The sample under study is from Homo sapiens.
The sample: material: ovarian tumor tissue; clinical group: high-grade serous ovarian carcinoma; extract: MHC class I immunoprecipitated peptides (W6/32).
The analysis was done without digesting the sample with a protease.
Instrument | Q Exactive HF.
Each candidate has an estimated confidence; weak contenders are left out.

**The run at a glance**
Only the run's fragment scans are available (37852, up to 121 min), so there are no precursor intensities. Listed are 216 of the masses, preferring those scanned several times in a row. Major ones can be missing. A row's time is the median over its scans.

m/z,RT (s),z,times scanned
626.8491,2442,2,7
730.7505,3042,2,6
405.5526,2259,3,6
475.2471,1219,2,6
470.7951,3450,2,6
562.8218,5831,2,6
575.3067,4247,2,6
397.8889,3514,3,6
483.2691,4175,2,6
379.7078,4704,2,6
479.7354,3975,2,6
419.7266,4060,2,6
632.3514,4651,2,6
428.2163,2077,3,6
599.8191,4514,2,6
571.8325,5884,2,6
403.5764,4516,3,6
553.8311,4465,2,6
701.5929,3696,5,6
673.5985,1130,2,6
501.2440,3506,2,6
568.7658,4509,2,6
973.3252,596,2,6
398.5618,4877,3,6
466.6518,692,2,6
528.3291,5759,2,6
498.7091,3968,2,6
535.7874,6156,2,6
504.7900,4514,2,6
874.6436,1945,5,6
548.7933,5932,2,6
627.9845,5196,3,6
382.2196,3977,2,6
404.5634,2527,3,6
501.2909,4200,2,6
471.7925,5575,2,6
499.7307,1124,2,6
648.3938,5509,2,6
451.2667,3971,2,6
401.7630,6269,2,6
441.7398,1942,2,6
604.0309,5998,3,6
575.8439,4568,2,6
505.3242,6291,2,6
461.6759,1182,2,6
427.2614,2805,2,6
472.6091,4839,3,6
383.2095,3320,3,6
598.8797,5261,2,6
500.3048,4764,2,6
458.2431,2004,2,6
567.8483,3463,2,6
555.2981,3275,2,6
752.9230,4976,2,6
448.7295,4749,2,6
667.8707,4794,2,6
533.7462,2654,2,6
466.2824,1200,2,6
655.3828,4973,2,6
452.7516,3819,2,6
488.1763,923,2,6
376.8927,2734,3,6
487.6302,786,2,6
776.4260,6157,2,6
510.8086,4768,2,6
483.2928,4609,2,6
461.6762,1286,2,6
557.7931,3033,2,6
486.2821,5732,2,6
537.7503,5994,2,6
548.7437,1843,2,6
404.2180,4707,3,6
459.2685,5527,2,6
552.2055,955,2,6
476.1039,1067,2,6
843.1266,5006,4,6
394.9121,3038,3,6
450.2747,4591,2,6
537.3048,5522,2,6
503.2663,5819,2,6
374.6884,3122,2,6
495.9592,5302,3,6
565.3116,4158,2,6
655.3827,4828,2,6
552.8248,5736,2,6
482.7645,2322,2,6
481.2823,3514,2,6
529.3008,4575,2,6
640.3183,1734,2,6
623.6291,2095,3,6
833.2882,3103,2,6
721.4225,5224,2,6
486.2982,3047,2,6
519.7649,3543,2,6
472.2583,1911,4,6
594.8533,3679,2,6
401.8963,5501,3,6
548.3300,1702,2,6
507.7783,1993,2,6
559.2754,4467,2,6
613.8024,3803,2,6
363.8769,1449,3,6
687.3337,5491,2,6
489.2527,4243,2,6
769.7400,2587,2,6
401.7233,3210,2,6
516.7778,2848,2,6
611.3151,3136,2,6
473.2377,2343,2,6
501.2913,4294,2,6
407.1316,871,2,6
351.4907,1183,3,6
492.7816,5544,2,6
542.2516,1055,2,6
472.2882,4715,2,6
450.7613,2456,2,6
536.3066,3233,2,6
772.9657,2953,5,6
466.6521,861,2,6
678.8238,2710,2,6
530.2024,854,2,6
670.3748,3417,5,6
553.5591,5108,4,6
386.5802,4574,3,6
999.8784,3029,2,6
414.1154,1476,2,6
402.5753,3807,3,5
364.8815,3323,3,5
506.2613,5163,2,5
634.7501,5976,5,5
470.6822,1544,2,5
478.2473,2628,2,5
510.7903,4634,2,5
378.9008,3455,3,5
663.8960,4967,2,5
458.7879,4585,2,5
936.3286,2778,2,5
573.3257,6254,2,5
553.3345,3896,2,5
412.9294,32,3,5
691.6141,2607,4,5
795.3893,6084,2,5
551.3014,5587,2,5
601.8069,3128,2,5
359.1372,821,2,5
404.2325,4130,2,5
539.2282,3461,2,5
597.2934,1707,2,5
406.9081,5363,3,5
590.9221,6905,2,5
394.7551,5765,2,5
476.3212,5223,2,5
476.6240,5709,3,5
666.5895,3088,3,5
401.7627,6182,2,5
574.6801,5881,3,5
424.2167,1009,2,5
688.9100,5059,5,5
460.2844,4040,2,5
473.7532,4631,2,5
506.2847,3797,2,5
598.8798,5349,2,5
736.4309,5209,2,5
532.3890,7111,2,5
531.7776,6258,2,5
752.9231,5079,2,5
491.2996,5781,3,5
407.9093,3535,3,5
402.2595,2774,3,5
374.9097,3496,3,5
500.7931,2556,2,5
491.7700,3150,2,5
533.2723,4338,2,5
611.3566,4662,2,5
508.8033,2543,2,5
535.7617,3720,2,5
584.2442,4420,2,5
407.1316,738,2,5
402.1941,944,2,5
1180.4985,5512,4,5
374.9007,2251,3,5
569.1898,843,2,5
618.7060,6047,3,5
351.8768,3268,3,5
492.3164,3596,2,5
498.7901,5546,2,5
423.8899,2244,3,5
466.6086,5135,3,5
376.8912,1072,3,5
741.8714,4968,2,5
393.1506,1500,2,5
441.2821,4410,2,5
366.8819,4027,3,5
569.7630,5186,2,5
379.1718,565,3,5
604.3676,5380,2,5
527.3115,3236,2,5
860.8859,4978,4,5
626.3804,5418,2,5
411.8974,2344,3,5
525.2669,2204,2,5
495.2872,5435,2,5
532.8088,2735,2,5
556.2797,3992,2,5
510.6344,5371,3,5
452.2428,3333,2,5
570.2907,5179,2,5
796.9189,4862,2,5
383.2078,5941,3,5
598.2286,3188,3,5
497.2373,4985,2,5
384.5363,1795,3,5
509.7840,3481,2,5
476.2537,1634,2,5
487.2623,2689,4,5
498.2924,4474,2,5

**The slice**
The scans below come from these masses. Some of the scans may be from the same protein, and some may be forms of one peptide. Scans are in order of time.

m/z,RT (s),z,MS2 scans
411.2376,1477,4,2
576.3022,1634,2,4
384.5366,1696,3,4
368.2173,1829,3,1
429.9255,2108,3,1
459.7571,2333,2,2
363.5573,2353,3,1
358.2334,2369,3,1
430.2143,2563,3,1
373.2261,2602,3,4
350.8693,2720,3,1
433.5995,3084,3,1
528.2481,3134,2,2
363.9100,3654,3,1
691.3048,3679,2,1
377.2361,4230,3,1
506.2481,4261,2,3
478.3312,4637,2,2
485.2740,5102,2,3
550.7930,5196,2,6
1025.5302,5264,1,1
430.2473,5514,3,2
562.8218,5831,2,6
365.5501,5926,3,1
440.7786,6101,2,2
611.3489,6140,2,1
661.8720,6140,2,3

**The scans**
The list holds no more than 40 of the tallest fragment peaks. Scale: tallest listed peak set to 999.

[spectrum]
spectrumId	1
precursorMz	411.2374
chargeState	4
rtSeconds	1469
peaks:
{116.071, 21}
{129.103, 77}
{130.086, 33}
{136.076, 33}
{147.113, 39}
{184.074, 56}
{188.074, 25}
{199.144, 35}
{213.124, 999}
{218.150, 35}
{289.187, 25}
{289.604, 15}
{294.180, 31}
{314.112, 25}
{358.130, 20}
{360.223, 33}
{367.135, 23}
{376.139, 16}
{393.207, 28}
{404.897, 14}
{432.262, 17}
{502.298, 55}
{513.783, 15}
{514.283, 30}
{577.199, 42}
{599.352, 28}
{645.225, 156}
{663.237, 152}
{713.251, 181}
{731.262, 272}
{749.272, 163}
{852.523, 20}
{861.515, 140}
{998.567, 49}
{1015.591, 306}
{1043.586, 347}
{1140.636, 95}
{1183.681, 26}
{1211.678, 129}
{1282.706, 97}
Proposed sequence: RLRRPGGSYPAAAAAK, secure
Protein: Latent-transforming growth factor beta-binding protein 2 (LTBP2, Q14767)
Peak labels: {"129.103": "y1-H2O", "130.086": "y1-NH3", "136.076": "immonium Y", "147.113": "y1", "218.150": "y2", "289.187": "y3", "294.180": "b8^3", "360.223": "y4", "502.298": "y6", "513.783": "b9-NH3^2", "599.352": "y7", "1015.591": "a9", "1043.586": "b9", "1140.636": "b10", "1183.681": "a11", "1211.678": "b11", "1282.706": "b12"}

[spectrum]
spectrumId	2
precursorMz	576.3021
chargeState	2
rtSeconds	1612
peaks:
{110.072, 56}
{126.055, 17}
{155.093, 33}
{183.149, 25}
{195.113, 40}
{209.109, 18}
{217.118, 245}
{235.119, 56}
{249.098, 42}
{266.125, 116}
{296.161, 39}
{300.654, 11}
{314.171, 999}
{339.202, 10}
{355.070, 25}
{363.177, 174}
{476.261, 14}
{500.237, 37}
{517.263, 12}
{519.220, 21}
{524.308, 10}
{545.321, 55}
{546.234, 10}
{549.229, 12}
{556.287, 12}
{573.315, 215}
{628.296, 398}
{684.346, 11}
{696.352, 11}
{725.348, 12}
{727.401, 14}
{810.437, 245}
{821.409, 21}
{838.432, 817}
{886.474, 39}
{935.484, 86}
Proposed sequence: HQPHQPLPPT, secure
Protein: Beta-casein (CSN2, P02666, Bos taurus), a common contaminant
Peak labels: {"110.072": "immonium H", "195.113": "PP internal", "217.118": "y2", "235.119": "PH internal", "249.098": "b2-NH3", "266.125": "b2", "296.161": "y3-H2O", "314.171": "y3", "339.202": "QPL internal", "363.177": "b3", "476.261": "HQPL internal", "500.237": "b4", "524.308": "y5", "573.315": "PHQPL internal", "628.296": "b5", "725.348": "b6", "810.437": "a7", "821.409": "b7-NH3", "838.432": "b7", "886.474": "y8", "935.484": "b8"}

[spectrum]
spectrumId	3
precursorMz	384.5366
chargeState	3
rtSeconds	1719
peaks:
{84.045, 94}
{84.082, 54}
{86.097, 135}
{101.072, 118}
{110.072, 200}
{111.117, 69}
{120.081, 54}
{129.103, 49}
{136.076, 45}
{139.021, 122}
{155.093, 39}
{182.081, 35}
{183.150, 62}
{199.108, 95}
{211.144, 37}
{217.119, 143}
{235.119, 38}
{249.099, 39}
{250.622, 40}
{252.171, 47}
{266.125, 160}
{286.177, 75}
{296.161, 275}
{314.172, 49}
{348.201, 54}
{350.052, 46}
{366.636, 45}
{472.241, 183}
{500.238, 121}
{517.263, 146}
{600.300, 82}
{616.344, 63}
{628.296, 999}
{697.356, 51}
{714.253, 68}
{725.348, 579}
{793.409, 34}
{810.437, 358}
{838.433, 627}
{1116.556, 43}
Same neutral mass as scan 2, in a different charge state, but 2 min later. Recurring here: scan 2's b2, b4, b5, b6, b7, y2 and y3.
Proposed sequence: HQPHQPLPPT, secure
Protein: Beta-casein (CSN2, P02666, Bos taurus), a common contaminant
Peak labels: {"84.045": "immonium Q-NH3", "86.097": "immonium L/I", "101.072": "immonium Q", "110.072": "immonium H", "183.150": "PL-CO internal", "199.108": "y2-H2O", "211.144": "PL internal", "217.119": "y2", "235.119": "PH internal", "249.099": "b2-NH3", "250.622": "b4^2", "266.125": "b2", "296.161": "y3-H2O", "314.172": "y3", "472.241": "a4", "500.238": "b4", "600.300": "a5", "628.296": "b5", "697.356": "a6", "725.348": "b6", "810.437": "a7", "838.433": "b7"}

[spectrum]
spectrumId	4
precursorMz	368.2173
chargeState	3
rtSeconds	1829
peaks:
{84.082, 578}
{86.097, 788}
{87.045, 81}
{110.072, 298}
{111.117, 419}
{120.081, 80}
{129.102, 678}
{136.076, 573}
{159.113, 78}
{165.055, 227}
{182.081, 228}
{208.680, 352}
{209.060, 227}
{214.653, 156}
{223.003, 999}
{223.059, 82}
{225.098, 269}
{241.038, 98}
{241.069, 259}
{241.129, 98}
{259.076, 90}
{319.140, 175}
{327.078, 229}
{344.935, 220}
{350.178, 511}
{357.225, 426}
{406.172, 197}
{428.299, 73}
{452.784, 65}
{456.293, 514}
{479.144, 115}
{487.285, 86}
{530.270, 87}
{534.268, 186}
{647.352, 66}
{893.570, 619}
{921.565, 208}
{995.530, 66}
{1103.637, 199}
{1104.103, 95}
Proposed sequence: TRVVLKSHY, secure
Protein: Intraflagellar transport protein 172 homolog (IFT172, Q9UG01)
Peak labels: {"84.082": "immonium K-NH3", "86.097": "immonium L/I", "110.072": "immonium H", "136.076": "immonium Y", "182.081": "y1", "241.129": "b2-NH3", "319.140": "y2", "357.225": "b3", "406.172": "y3", "428.299": "a4", "456.293": "b4", "534.268": "y4", "647.352": "y5", "893.570": "a8", "921.565": "b8"}

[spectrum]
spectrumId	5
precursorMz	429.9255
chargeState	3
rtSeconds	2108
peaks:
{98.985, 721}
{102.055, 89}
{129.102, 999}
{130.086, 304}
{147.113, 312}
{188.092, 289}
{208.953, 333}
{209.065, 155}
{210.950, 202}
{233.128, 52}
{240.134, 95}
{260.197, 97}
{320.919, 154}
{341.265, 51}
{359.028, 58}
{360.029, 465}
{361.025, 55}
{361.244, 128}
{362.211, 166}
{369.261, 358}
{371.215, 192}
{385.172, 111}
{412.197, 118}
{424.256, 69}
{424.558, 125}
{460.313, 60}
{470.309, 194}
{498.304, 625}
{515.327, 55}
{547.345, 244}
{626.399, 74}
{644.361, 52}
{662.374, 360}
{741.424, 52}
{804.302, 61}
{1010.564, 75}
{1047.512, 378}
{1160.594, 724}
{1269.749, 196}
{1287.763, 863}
Proposed sequence: RVLEKDSVTLK, secure
Protein: Low affinity immunoglobulin gamma Fc region receptor III-A (FCGR3A, P08637)
Peak labels: {"102.055": "immonium E", "129.102": "y1-H2O", "130.086": "y1-NH3", "147.113": "y1", "260.197": "y2", "341.265": "a3", "361.244": "y3", "362.211": "b6-H2O^2", "369.261": "b3", "371.215": "b6^2", "460.313": "y4", "470.309": "a4", "498.304": "b4", "547.345": "y5", "626.399": "b5", "644.361": "y6-H2O", "662.374": "y6", "741.424": "b6", "1010.564": "b9-H2O", "1287.763": "parent"}

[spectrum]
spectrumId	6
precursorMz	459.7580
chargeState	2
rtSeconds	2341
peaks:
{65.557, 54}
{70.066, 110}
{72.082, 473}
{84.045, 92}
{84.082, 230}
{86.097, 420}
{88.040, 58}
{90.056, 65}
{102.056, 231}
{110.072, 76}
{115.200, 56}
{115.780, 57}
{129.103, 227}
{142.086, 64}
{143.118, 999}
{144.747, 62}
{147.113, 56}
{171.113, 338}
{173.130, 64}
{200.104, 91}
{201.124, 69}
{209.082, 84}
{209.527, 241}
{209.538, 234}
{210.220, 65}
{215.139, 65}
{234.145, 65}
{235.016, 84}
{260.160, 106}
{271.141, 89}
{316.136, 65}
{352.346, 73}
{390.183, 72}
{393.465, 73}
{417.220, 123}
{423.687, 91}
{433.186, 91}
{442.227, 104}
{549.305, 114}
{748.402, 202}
Proposed sequence: AVAQAIMSK, probable
Protein: Glutathione hydrolase 5 proenzyme (GGT5, P36269)
Peak labels: {"72.082": "immonium V", "84.045": "immonium Q-NH3", "84.082": "immonium K-NH3", "86.097": "immonium L/I", "129.103": "y1-H2O", "143.118": "a2", "147.113": "y1", "171.113": "b2", "200.104": "AQ internal", "234.145": "y2", "271.141": "AQA internal", "549.305": "y5", "748.402": "y7"}

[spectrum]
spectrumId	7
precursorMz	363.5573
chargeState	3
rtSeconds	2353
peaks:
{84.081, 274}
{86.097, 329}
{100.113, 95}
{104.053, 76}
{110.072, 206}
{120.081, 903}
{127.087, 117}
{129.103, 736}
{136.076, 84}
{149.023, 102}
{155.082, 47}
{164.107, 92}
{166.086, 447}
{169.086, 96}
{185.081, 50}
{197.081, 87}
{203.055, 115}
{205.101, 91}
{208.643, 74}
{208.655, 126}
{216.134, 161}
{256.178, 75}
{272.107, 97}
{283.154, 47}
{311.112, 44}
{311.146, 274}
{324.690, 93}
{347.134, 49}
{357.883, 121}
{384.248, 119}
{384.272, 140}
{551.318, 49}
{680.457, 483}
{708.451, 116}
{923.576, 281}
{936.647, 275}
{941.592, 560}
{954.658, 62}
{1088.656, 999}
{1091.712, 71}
Proposed sequence: RVKGPGISKF, secure
Protein: Ectonucleoside triphosphate diphosphohydrolase 1 (ENTPD1, P49961)
Peak labels: {"84.081": "immonium K-NH3", "86.097": "immonium L/I", "120.081": "b2-NH3^2", "166.086": "y1", "256.178": "b2", "324.690": "y6^2", "357.883": "parent-NH3^3", "384.272": "b3", "551.318": "y5", "680.457": "a7", "708.451": "b7", "923.576": "b9", "1088.656": "parent"}

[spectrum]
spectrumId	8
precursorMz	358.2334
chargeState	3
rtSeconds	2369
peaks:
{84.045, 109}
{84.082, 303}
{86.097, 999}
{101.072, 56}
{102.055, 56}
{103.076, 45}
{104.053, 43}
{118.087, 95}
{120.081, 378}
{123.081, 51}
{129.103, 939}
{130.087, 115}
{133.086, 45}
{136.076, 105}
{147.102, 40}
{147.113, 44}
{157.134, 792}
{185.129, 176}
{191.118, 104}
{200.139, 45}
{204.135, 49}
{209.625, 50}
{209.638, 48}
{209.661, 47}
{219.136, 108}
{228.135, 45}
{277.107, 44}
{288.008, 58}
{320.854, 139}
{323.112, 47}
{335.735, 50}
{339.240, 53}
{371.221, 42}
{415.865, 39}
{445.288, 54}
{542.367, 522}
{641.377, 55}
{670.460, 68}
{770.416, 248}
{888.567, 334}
Proposed sequence: ALFAKPLKGK, secure
Protein: Splicing regulator SDE2 (SDE2, Q6IQ49)
Peak labels: {"84.082": "immonium K-NH3", "86.097": "immonium L/I", "120.081": "immonium F", "129.103": "y1-H2O", "130.087": "y1-NH3", "147.113": "y1", "157.134": "a2", "185.129": "b2", "200.139": "AK internal", "204.135": "y2", "335.735": "y6^2", "339.240": "KPL internal", "542.367": "y5", "670.460": "y6", "888.567": "y8"}

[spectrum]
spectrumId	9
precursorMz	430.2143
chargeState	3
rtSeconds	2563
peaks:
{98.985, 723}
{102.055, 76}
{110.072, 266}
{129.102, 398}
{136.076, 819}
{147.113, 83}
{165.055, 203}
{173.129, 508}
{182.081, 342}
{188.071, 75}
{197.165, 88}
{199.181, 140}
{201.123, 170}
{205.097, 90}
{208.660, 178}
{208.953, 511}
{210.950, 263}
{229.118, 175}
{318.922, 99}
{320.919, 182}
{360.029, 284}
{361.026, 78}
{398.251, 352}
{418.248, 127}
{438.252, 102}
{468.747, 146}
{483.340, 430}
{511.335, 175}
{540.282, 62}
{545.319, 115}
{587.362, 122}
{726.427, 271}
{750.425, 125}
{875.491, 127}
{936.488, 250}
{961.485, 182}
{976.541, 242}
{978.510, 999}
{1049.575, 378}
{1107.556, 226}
Proposed sequence: ARIGITNHDEY, secure
Protein: Talin-1 (TLN1, Q9Y490)
Peak labels: {"102.055": "immonium E", "110.072": "immonium H", "136.076": "immonium Y", "182.081": "y1", "398.251": "b4", "483.340": "a5", "511.335": "b5", "726.427": "b7", "961.485": "b9-NH3", "978.510": "b9", "1107.556": "b10"}

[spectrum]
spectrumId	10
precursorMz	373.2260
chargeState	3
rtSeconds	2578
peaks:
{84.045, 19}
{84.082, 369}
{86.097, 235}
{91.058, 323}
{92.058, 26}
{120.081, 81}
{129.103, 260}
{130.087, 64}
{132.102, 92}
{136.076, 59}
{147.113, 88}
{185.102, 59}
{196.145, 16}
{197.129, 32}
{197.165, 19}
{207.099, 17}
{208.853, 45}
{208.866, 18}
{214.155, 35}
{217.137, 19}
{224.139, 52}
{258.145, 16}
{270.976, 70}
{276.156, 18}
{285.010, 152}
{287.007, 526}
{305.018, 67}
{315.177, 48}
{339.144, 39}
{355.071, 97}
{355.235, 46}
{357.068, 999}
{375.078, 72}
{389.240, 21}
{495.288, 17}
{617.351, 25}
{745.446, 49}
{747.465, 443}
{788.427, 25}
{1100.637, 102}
Proposed sequence: KIMKDILEK, probable
Protein: Heat shock protein HSP 90-alpha (HSP90AA1, P07900)
Peak labels: {"84.045": "immonium E-H2O", "84.082": "immonium K-NH3", "86.097": "immonium L/I", "129.103": "y1-H2O", "130.087": "y1-NH3", "147.113": "y1", "258.145": "y2-H2O", "276.156": "y2", "389.240": "y3", "495.288": "y8^2", "617.351": "y5", "745.446": "y6"}

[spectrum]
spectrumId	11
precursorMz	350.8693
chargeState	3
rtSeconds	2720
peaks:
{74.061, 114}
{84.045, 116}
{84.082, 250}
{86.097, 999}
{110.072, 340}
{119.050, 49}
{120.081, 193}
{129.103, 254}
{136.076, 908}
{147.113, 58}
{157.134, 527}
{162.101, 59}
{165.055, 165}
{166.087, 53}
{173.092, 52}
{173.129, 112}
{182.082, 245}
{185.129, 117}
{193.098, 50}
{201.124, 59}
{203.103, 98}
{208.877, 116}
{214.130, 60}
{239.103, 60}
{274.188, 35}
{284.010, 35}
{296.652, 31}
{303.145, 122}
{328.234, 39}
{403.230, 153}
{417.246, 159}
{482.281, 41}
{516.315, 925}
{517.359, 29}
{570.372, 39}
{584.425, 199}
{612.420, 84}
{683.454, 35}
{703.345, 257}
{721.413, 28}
Proposed sequence: KRTLIAEGY, secure
Protein: Cyclic AMP-responsive element-binding protein 3-like protein 1 (CREB3L1, Q96BA8) (or a close relative)
Peak labels: {"74.061": "immonium T", "84.045": "immonium E-H2O", "84.082": "immonium K-NH3", "86.097": "immonium L/I", "136.076": "immonium Y", "182.082": "y1", "239.103": "y2", "584.425": "a5", "612.420": "b5", "683.454": "b6"}

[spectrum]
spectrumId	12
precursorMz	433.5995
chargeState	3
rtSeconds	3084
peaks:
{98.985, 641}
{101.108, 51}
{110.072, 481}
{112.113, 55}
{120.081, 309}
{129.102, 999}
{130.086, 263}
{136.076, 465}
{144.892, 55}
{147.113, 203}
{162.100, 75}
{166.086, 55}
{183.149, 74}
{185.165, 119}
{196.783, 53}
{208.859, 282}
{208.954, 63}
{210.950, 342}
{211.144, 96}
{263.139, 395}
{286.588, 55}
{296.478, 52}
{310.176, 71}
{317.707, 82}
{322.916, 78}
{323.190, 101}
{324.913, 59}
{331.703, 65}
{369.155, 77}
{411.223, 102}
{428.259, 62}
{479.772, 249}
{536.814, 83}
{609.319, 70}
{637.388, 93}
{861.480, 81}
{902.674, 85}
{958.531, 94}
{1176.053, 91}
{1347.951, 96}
Proposed sequence: KVLPSHLITYK, secure
Protein: Ankyrin repeat domain-containing protein SOWAHC (SOWAHC, Q53LP3)
Peak labels: {"101.108": "a1", "110.072": "immonium H", "129.102": "y1-H2O", "130.086": "y1-NH3", "136.076": "immonium Y", "147.113": "y1", "211.144": "b2-NH3", "310.176": "y2", "323.190": "b6-NH3^2", "331.703": "b6^2", "411.223": "y3", "479.772": "y8^2", "637.388": "y5", "861.480": "y7", "958.531": "y8"}

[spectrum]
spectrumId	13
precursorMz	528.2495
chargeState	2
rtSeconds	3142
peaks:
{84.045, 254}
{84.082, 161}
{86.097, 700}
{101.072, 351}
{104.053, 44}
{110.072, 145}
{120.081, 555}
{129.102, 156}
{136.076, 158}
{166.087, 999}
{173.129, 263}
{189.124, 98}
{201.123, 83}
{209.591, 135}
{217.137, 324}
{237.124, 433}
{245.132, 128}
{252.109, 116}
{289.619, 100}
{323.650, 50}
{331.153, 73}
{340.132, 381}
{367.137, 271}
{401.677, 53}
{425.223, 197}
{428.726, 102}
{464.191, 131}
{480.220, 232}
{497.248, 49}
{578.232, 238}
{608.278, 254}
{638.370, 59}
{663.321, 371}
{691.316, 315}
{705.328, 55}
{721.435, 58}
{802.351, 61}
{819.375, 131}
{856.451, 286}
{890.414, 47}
Proposed sequence: NPHNDIQAF, secure
Protein: Chromodomain-helicase-DNA-binding protein 4 (CHD4, Q14839) (or a close relative)
Peak labels: {"84.045": "immonium Q-NH3", "86.097": "immonium L/I", "101.072": "immonium Q", "110.072": "immonium H", "120.081": "immonium F", "166.087": "y1", "237.124": "y2", "252.109": "HN internal", "289.619": "b5^2", "331.153": "b3-H2O", "367.137": "HND internal", "401.677": "b7-NH3^2", "464.191": "PHND internal", "480.220": "HNDI internal", "578.232": "b5", "663.321": "a6", "691.316": "b6", "705.328": "PHNDIQ internal", "802.351": "b7-NH3", "819.375": "b7", "890.414": "b8"}

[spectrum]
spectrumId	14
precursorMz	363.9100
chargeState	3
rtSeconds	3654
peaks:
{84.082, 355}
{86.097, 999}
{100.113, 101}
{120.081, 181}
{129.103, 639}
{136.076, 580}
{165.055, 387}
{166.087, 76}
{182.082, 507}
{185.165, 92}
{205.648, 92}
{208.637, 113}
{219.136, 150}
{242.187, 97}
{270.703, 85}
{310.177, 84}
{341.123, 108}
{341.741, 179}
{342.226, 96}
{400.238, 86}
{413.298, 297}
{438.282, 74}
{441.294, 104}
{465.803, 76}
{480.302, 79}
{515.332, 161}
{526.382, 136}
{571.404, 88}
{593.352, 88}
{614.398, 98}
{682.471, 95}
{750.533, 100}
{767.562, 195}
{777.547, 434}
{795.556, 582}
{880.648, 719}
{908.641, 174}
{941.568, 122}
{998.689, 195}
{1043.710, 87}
Proposed sequence: GRKVLKLLY, secure
Protein: E3 ubiquitin-protein ligase DTX3L (DTX3L, Q8TDB6)
Peak labels: {"84.082": "immonium K-NH3", "86.097": "immonium L/I", "136.076": "immonium Y", "182.082": "y1", "242.187": "LK internal", "341.741": "b6^2", "342.226": "b3", "413.298": "a4", "441.294": "b4", "682.471": "b6", "767.562": "a7", "777.547": "b7-H2O", "795.556": "b7", "880.648": "a8", "908.641": "b8"}

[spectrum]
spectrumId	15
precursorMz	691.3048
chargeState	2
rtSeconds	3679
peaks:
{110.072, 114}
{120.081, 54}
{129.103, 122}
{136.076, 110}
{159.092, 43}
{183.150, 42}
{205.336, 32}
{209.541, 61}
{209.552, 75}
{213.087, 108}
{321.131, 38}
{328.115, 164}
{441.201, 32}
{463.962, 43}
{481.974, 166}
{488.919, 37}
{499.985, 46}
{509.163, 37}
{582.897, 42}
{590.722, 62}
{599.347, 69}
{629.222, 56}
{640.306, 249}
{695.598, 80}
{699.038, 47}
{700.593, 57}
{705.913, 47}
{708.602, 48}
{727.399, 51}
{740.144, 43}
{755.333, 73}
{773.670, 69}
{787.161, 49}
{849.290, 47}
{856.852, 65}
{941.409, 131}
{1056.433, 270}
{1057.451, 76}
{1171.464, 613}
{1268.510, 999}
Proposed sequence: LPDDWDNRTSY, secure
Protein: Lysine-specific demethylase 5B (KDM5B, Q9UGL1)
Peak labels: {"136.076": "immonium Y", "159.092": "immonium W", "183.150": "a2", "213.087": "PD internal", "328.115": "PDD internal", "441.201": "b4", "629.222": "PDDWD internal", "640.306": "y5", "755.333": "y6", "941.409": "y7", "1056.433": "y8", "1171.464": "y9", "1268.510": "y10"}

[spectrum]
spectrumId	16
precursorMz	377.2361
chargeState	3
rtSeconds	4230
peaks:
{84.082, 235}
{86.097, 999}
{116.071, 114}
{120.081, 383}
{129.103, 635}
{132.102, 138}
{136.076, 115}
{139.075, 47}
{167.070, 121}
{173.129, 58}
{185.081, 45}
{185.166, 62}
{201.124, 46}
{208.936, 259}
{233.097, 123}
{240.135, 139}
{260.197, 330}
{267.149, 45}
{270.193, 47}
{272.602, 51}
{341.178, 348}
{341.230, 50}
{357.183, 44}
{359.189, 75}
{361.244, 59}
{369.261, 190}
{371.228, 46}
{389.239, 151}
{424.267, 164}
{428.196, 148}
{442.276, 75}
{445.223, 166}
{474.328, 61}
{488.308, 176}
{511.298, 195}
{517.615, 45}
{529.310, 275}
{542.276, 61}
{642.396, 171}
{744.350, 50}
Proposed sequence: RLATSLVEKL, secure
Protein: TBC1 domain family member 20 (TBC1D20, Q96BZ9)
Peak labels: {"84.082": "immonium K-NH3", "86.097": "immonium L/I", "132.102": "y1", "173.129": "SL-CO internal", "201.124": "SL internal", "260.197": "y2", "270.193": "b2", "341.230": "b3", "371.228": "y3-H2O", "389.239": "y3", "424.267": "b4-H2O", "442.276": "b4", "488.308": "y4", "511.298": "b5-H2O", "529.310": "b5", "642.396": "b6"}

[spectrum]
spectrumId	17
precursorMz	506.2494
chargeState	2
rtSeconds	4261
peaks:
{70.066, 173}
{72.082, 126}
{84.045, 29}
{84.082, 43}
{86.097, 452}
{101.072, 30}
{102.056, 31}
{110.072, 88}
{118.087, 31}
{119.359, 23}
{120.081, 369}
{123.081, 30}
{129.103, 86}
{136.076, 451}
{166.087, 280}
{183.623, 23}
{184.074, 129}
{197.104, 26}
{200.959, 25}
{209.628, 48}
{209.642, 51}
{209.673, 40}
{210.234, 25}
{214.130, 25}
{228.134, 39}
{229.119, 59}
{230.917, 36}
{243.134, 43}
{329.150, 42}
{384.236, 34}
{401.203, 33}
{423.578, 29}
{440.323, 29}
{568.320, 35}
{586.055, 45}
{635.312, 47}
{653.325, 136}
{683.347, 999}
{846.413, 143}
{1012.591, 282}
Proposed sequence: GRLGPSDYF, secure
Protein: cAMP-dependent protein kinase type I-alpha regulatory subunit (PRKAR1A, P10644) (or a close relative)
Peak labels: {"70.066": "immonium P", "86.097": "immonium L/I", "120.081": "immonium F", "136.076": "immonium Y", "166.087": "y1", "197.104": "b2-NH3", "214.130": "b2", "329.150": "y2", "384.236": "b4", "568.320": "b6", "683.347": "b7", "846.413": "b8"}

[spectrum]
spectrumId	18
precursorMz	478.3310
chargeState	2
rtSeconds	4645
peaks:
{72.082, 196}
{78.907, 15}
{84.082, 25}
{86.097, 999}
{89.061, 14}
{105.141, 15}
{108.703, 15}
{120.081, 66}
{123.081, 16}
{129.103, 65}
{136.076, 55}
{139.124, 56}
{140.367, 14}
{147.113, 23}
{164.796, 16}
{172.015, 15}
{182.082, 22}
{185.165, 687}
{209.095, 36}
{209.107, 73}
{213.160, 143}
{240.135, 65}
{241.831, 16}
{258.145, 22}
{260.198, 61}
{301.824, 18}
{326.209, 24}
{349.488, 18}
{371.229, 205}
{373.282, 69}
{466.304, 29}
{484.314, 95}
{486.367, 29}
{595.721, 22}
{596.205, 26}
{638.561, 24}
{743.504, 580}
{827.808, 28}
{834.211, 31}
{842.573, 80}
Proposed sequence: IVGTVLIIK, secure
Protein: HLA class II histocompatibility antigen, DP alpha 1 chain (HLA-DPA1, P20036)
Peak labels: {"72.082": "immonium V", "84.082": "immonium K-NH3", "86.097": "immonium L/I", "129.103": "y1-H2O", "147.113": "y1", "185.165": "a2", "213.160": "b2", "240.135": "VGT-H2O internal", "258.145": "VGT internal", "260.198": "y2", "371.229": "b4", "373.282": "y3", "486.367": "y4", "743.504": "y7", "842.573": "y8"}

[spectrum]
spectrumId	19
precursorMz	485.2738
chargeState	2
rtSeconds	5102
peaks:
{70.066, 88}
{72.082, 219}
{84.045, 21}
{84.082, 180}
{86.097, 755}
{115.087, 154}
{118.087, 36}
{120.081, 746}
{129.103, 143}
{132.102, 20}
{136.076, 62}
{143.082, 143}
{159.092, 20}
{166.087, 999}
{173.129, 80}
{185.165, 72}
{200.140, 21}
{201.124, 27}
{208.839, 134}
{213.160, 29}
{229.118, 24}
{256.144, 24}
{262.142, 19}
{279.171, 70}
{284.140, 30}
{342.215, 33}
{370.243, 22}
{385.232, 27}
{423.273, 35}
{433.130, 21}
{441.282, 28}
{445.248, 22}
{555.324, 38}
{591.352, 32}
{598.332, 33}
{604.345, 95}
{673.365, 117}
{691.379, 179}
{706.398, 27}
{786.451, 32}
Proposed sequence: AAAKVYSLF, secure
Protein: Latent-transforming growth factor beta-binding protein 2 (LTBP2, Q14767)
Peak labels: {"72.082": "immonium V", "84.082": "immonium K-NH3", "86.097": "immonium L/I", "115.087": "a2", "120.081": "immonium F", "136.076": "immonium Y", "143.082": "b2", "166.087": "y1", "173.129": "SL-CO internal", "200.140": "AK internal", "201.124": "SL internal", "279.171": "y2", "342.215": "b4", "370.243": "AAKV internal", "423.273": "b5-H2O", "441.282": "b5", "604.345": "b6", "673.365": "b7-H2O", "691.379": "b7", "786.451": "b8-H2O"}

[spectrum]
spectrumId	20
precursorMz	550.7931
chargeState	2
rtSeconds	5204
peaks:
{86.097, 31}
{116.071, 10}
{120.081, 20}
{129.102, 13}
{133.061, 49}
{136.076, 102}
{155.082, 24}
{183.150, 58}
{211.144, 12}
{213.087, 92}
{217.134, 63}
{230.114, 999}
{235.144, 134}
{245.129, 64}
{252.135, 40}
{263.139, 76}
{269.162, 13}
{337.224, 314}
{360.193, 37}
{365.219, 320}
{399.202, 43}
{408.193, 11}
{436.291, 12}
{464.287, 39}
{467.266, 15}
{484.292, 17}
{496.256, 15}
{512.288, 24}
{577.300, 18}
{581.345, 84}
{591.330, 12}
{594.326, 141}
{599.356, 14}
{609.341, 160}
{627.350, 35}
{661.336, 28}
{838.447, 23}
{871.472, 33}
Proposed sequence: VYPFPGPIPN, secure
Protein: Beta-casein (CSN2, P02666, Bos taurus), a common contaminant
Peak labels: {"86.097": "immonium L/I", "120.081": "immonium F", "133.061": "y1", "136.076": "immonium Y", "155.082": "PG internal", "183.150": "PI-CO internal", "211.144": "PI internal", "213.087": "y2-NH3", "230.114": "y2", "235.144": "a2", "245.129": "b2-H2O", "252.135": "PGP internal", "263.139": "b2", "360.193": "b3", "365.219": "PGPI internal", "399.202": "PFPG internal", "408.193": "YPF internal", "496.256": "PFPGP internal", "577.300": "y6-NH3", "594.326": "y6", "609.341": "PFPGPI internal", "661.336": "b6", "838.447": "y8", "871.472": "b8"}

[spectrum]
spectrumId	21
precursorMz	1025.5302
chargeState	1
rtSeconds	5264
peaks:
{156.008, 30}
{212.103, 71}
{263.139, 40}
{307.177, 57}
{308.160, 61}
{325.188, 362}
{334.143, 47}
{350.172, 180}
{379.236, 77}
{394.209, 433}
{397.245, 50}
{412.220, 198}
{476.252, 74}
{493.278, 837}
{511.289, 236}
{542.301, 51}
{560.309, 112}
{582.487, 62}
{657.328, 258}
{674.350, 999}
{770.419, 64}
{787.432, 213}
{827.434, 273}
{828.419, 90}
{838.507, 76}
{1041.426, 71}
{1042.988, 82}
Proposed sequence: NPISVYIGY, secure
Protein: Membrane-spanning 4-domains subfamily A member 4A (MS4A4A, Q96JQ5)
Peak labels: {"212.103": "b2", "263.139": "VY internal", "325.188": "b3", "350.172": "SVY internal", "394.209": "b4-H2O", "397.245": "PISV internal", "412.220": "b4", "493.278": "b5-H2O", "511.289": "b5", "560.309": "PISVY internal", "657.328": "b6-NH3", "674.350": "b6", "787.432": "b7", "827.434": "b8-NH3"}

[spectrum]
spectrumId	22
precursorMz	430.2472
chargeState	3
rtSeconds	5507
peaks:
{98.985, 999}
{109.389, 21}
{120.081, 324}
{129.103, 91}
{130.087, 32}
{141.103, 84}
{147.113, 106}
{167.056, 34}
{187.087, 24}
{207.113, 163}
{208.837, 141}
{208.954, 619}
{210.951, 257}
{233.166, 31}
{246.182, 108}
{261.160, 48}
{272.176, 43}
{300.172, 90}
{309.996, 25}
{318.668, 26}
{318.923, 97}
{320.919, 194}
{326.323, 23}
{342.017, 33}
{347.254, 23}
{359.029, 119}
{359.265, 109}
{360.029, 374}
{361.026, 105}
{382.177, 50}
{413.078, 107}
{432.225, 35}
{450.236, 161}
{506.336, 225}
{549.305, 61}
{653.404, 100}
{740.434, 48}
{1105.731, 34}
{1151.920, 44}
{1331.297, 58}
Proposed sequence: KTYGVSFFLVK, secure
Protein: Talin-1 (TLN1, Q9Y490)
Peak labels: {"120.081": "immonium F", "129.103": "y1-H2O", "130.087": "y1-NH3", "147.113": "y1", "246.182": "y2", "318.668": "b6^2", "359.265": "y3", "382.177": "SFF internal", "432.225": "b4-H2O", "450.236": "b4", "506.336": "y4", "549.305": "b5", "653.404": "y5", "740.434": "y6"}

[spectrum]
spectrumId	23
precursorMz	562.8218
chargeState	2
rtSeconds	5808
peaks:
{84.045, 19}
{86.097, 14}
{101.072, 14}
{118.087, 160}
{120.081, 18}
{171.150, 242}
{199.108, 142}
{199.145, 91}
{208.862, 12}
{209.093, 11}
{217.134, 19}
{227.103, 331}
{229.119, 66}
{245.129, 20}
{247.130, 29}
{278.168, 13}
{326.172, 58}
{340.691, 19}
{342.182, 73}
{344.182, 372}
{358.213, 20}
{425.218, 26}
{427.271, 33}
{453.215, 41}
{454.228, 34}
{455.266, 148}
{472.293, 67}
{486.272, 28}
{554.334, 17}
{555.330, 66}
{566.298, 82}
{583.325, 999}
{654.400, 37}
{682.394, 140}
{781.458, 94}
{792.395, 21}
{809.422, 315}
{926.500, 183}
Proposed sequence: VVPPFLQPEV, probable
Protein: Beta-casein (CSN2, P02666, Bos taurus), a common contaminant
Peak labels: {"84.045": "immonium E-H2O", "86.097": "immonium L/I", "101.072": "immonium Q", "118.087": "y1", "120.081": "immonium F", "171.150": "a2", "199.145": "b2", "229.119": "y2-H2O", "247.130": "y2", "326.172": "y3-H2O", "342.182": "PPF internal", "344.182": "y3", "358.213": "PFL internal", "454.228": "y4-H2O", "455.266": "PPFL internal", "486.272": "PFLQ internal", "583.325": "PPFLQ internal", "781.458": "b7", "926.500": "y8"}

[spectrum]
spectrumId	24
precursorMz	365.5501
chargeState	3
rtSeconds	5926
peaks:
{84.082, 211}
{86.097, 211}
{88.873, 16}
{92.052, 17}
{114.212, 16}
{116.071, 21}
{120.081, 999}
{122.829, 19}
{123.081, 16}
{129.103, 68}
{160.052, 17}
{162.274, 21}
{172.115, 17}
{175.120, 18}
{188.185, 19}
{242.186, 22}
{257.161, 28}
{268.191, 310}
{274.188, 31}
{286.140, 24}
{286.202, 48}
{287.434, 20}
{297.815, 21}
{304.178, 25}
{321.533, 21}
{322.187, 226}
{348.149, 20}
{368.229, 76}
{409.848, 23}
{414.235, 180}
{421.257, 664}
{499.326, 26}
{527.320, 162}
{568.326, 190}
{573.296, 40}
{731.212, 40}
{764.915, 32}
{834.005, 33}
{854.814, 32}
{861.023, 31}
Proposed sequence: KLGDLFFRV, secure
Protein: Ubiquitin carboxyl-terminal hydrolase 54 (USP54, Q70EL1)
Peak labels: {"84.082": "immonium K-NH3", "86.097": "immonium L/I", "120.081": "immonium F", "242.186": "b2", "257.161": "y2-NH3", "274.188": "y2", "286.140": "LGD internal", "304.178": "FR internal", "414.235": "b4", "421.257": "y3", "499.326": "a5", "527.320": "b5", "568.326": "y4"}

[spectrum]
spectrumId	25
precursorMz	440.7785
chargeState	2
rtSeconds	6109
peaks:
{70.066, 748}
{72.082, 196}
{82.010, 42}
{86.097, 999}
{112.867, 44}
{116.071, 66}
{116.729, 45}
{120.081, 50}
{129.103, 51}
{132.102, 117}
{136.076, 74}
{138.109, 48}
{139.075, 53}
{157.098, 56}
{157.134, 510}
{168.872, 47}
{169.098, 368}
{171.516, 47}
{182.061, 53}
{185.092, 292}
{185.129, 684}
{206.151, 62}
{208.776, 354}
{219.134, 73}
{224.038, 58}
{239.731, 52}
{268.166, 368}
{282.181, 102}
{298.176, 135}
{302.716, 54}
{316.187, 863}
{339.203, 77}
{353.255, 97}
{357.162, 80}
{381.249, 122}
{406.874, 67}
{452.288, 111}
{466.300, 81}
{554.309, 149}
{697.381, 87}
Proposed sequence: ALPVALPTV, secure
Protein: InaD-like protein (PATJ, Q8NI35)
Peak labels: {"70.066": "immonium P", "72.082": "immonium V", "86.097": "immonium L/I", "157.134": "a2", "185.129": "b2", "219.134": "y2", "268.166": "PVA internal", "282.181": "b3", "298.176": "y3-H2O", "316.187": "y3", "353.255": "a4", "381.249": "b4", "452.288": "b5"}

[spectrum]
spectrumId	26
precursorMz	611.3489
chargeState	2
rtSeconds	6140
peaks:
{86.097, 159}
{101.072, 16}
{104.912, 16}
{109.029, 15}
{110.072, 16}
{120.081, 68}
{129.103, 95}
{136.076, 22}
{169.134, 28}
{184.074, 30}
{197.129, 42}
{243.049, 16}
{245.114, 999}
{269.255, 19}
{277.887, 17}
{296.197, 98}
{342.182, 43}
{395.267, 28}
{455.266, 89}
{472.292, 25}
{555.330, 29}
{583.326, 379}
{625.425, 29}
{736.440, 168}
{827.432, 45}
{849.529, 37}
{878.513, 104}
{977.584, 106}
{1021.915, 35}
Proposed sequence: PVVVPPFLQPE, secure
Protein: Beta-casein (CSN2, P02666, Bos taurus), a common contaminant
Peak labels: {"86.097": "immonium L/I", "101.072": "immonium Q", "120.081": "immonium F", "169.134": "a2", "197.129": "b2", "245.114": "y2", "296.197": "b3", "342.182": "PPF internal", "395.267": "b4", "455.266": "PPFL internal", "583.326": "PPFLQ internal", "736.440": "b7", "827.432": "y7", "849.529": "b8", "977.584": "b9"}

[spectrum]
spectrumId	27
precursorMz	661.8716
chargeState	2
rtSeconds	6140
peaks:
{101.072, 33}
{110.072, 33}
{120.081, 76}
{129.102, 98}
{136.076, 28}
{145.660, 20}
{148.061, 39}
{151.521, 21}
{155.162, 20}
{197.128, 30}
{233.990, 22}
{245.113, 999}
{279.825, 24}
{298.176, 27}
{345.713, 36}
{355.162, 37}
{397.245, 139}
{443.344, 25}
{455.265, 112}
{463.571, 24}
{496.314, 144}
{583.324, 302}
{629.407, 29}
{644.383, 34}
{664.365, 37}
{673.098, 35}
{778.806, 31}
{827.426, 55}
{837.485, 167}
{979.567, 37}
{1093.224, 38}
Compared with scan 26, this peptide measures about 101.05 Da heavier. Shared peaks include that scan's y2 and y7. Moved by the same mass: that scan's b2 to 298.176 (b3 here), b3 to 397.245 (b4 here), b4 to 496.314 (b5 here), b7 to 837.485 (b8 here).
Proposed sequence: TPVVVPPFLQPE, secure
Protein: Beta-casein (CSN2, P02666, Bos taurus), a common contaminant
Peak labels: {"101.072": "immonium Q", "120.081": "immonium F", "148.061": "y1", "197.128": "PV internal", "245.113": "y2", "298.176": "b3", "355.162": "y3-H2O", "397.245": "b4", "455.265": "PPFL internal", "496.314": "b5", "583.324": "PPFLQ internal", "827.426": "y7", "837.485": "b8"}

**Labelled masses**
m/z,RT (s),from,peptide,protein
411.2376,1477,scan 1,RLRRPGGSYPAAAAAK,LTBP2
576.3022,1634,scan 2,HQPHQPLPPT,"CSN2 of Bos taurus, a contaminant"
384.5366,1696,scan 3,HQPHQPLPPT,"CSN2 of Bos taurus, a contaminant"
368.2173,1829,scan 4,TRVVLKSHY,IFT172
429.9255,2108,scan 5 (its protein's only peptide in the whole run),RVLEKDSVTLK,FCGR3A (rests on one peptide)
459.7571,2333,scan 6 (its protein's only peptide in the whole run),AVAQAIMSK,GGT5 (rests on one peptide)
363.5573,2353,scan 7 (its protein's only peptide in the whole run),RVKGPGISKF,ENTPD1 (rests on one peptide)
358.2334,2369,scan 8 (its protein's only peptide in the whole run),ALFAKPLKGK,SDE2 (rests on one peptide)
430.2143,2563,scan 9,ARIGITNHDEY,TLN1
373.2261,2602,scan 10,KIMKDILEK,HSP90AA1
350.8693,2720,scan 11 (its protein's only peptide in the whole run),KRTLIAEGY,CREB3L1 (or a close relative) (rests on one peptide)
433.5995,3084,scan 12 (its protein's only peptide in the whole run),KVLPSHLITYK,SOWAHC (rests on one peptide)
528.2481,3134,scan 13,NPHNDIQAF,CHD4 (or a close relative)
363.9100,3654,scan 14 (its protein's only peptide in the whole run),GRKVLKLLY,DTX3L (rests on one peptide)
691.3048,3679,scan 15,LPDDWDNRTSY,KDM5B
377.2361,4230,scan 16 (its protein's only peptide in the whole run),RLATSLVEKL,TBC1D20 (rests on one peptide)
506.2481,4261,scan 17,GRLGPSDYF,PRKAR1A (or a close relative)
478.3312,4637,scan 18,IVGTVLIIK,HLA-DPA1
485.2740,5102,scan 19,AAAKVYSLF,LTBP2
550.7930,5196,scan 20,VYPFPGPIPN,"CSN2 of Bos taurus, a contaminant"
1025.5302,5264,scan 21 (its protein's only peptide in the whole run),NPISVYIGY,MS4A4A (rests on one peptide)
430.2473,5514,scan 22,KTYGVSFFLVK,TLN1
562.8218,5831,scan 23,VVPPFLQPEV,"CSN2 of Bos taurus, a contaminant"
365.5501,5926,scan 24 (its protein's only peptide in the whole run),KLGDLFFRV,USP54 (rests on one peptide)
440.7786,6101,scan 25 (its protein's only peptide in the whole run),ALPVALPTV,PATJ (rests on one peptide)
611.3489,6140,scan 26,PVVVPPFLQPE,"CSN2 of Bos taurus, a contaminant"
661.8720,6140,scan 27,TPVVVPPFLQPE,"CSN2 of Bos taurus, a contaminant"

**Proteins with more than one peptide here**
- Scans 1 and 19: 2 peptides of Latent-transforming growth factor beta-binding protein 2 (LTBP2, Q14767). These scans cover residues 52-72 of its 1821 residues.
- Scans 2, 3, 20, 23, 26 and 27: 5 peptides of Beta-casein (CSN2, P02666, Bos taurus), a common contaminant. These scans cover residues 74-83, 95-107 and 160-169 of its 224 residues.
- Scans 9 and 22: 2 peptides of Talin-1 (TLN1, Q9Y490). These scans cover residues 117-127 and 306-316 of its 2541 residues.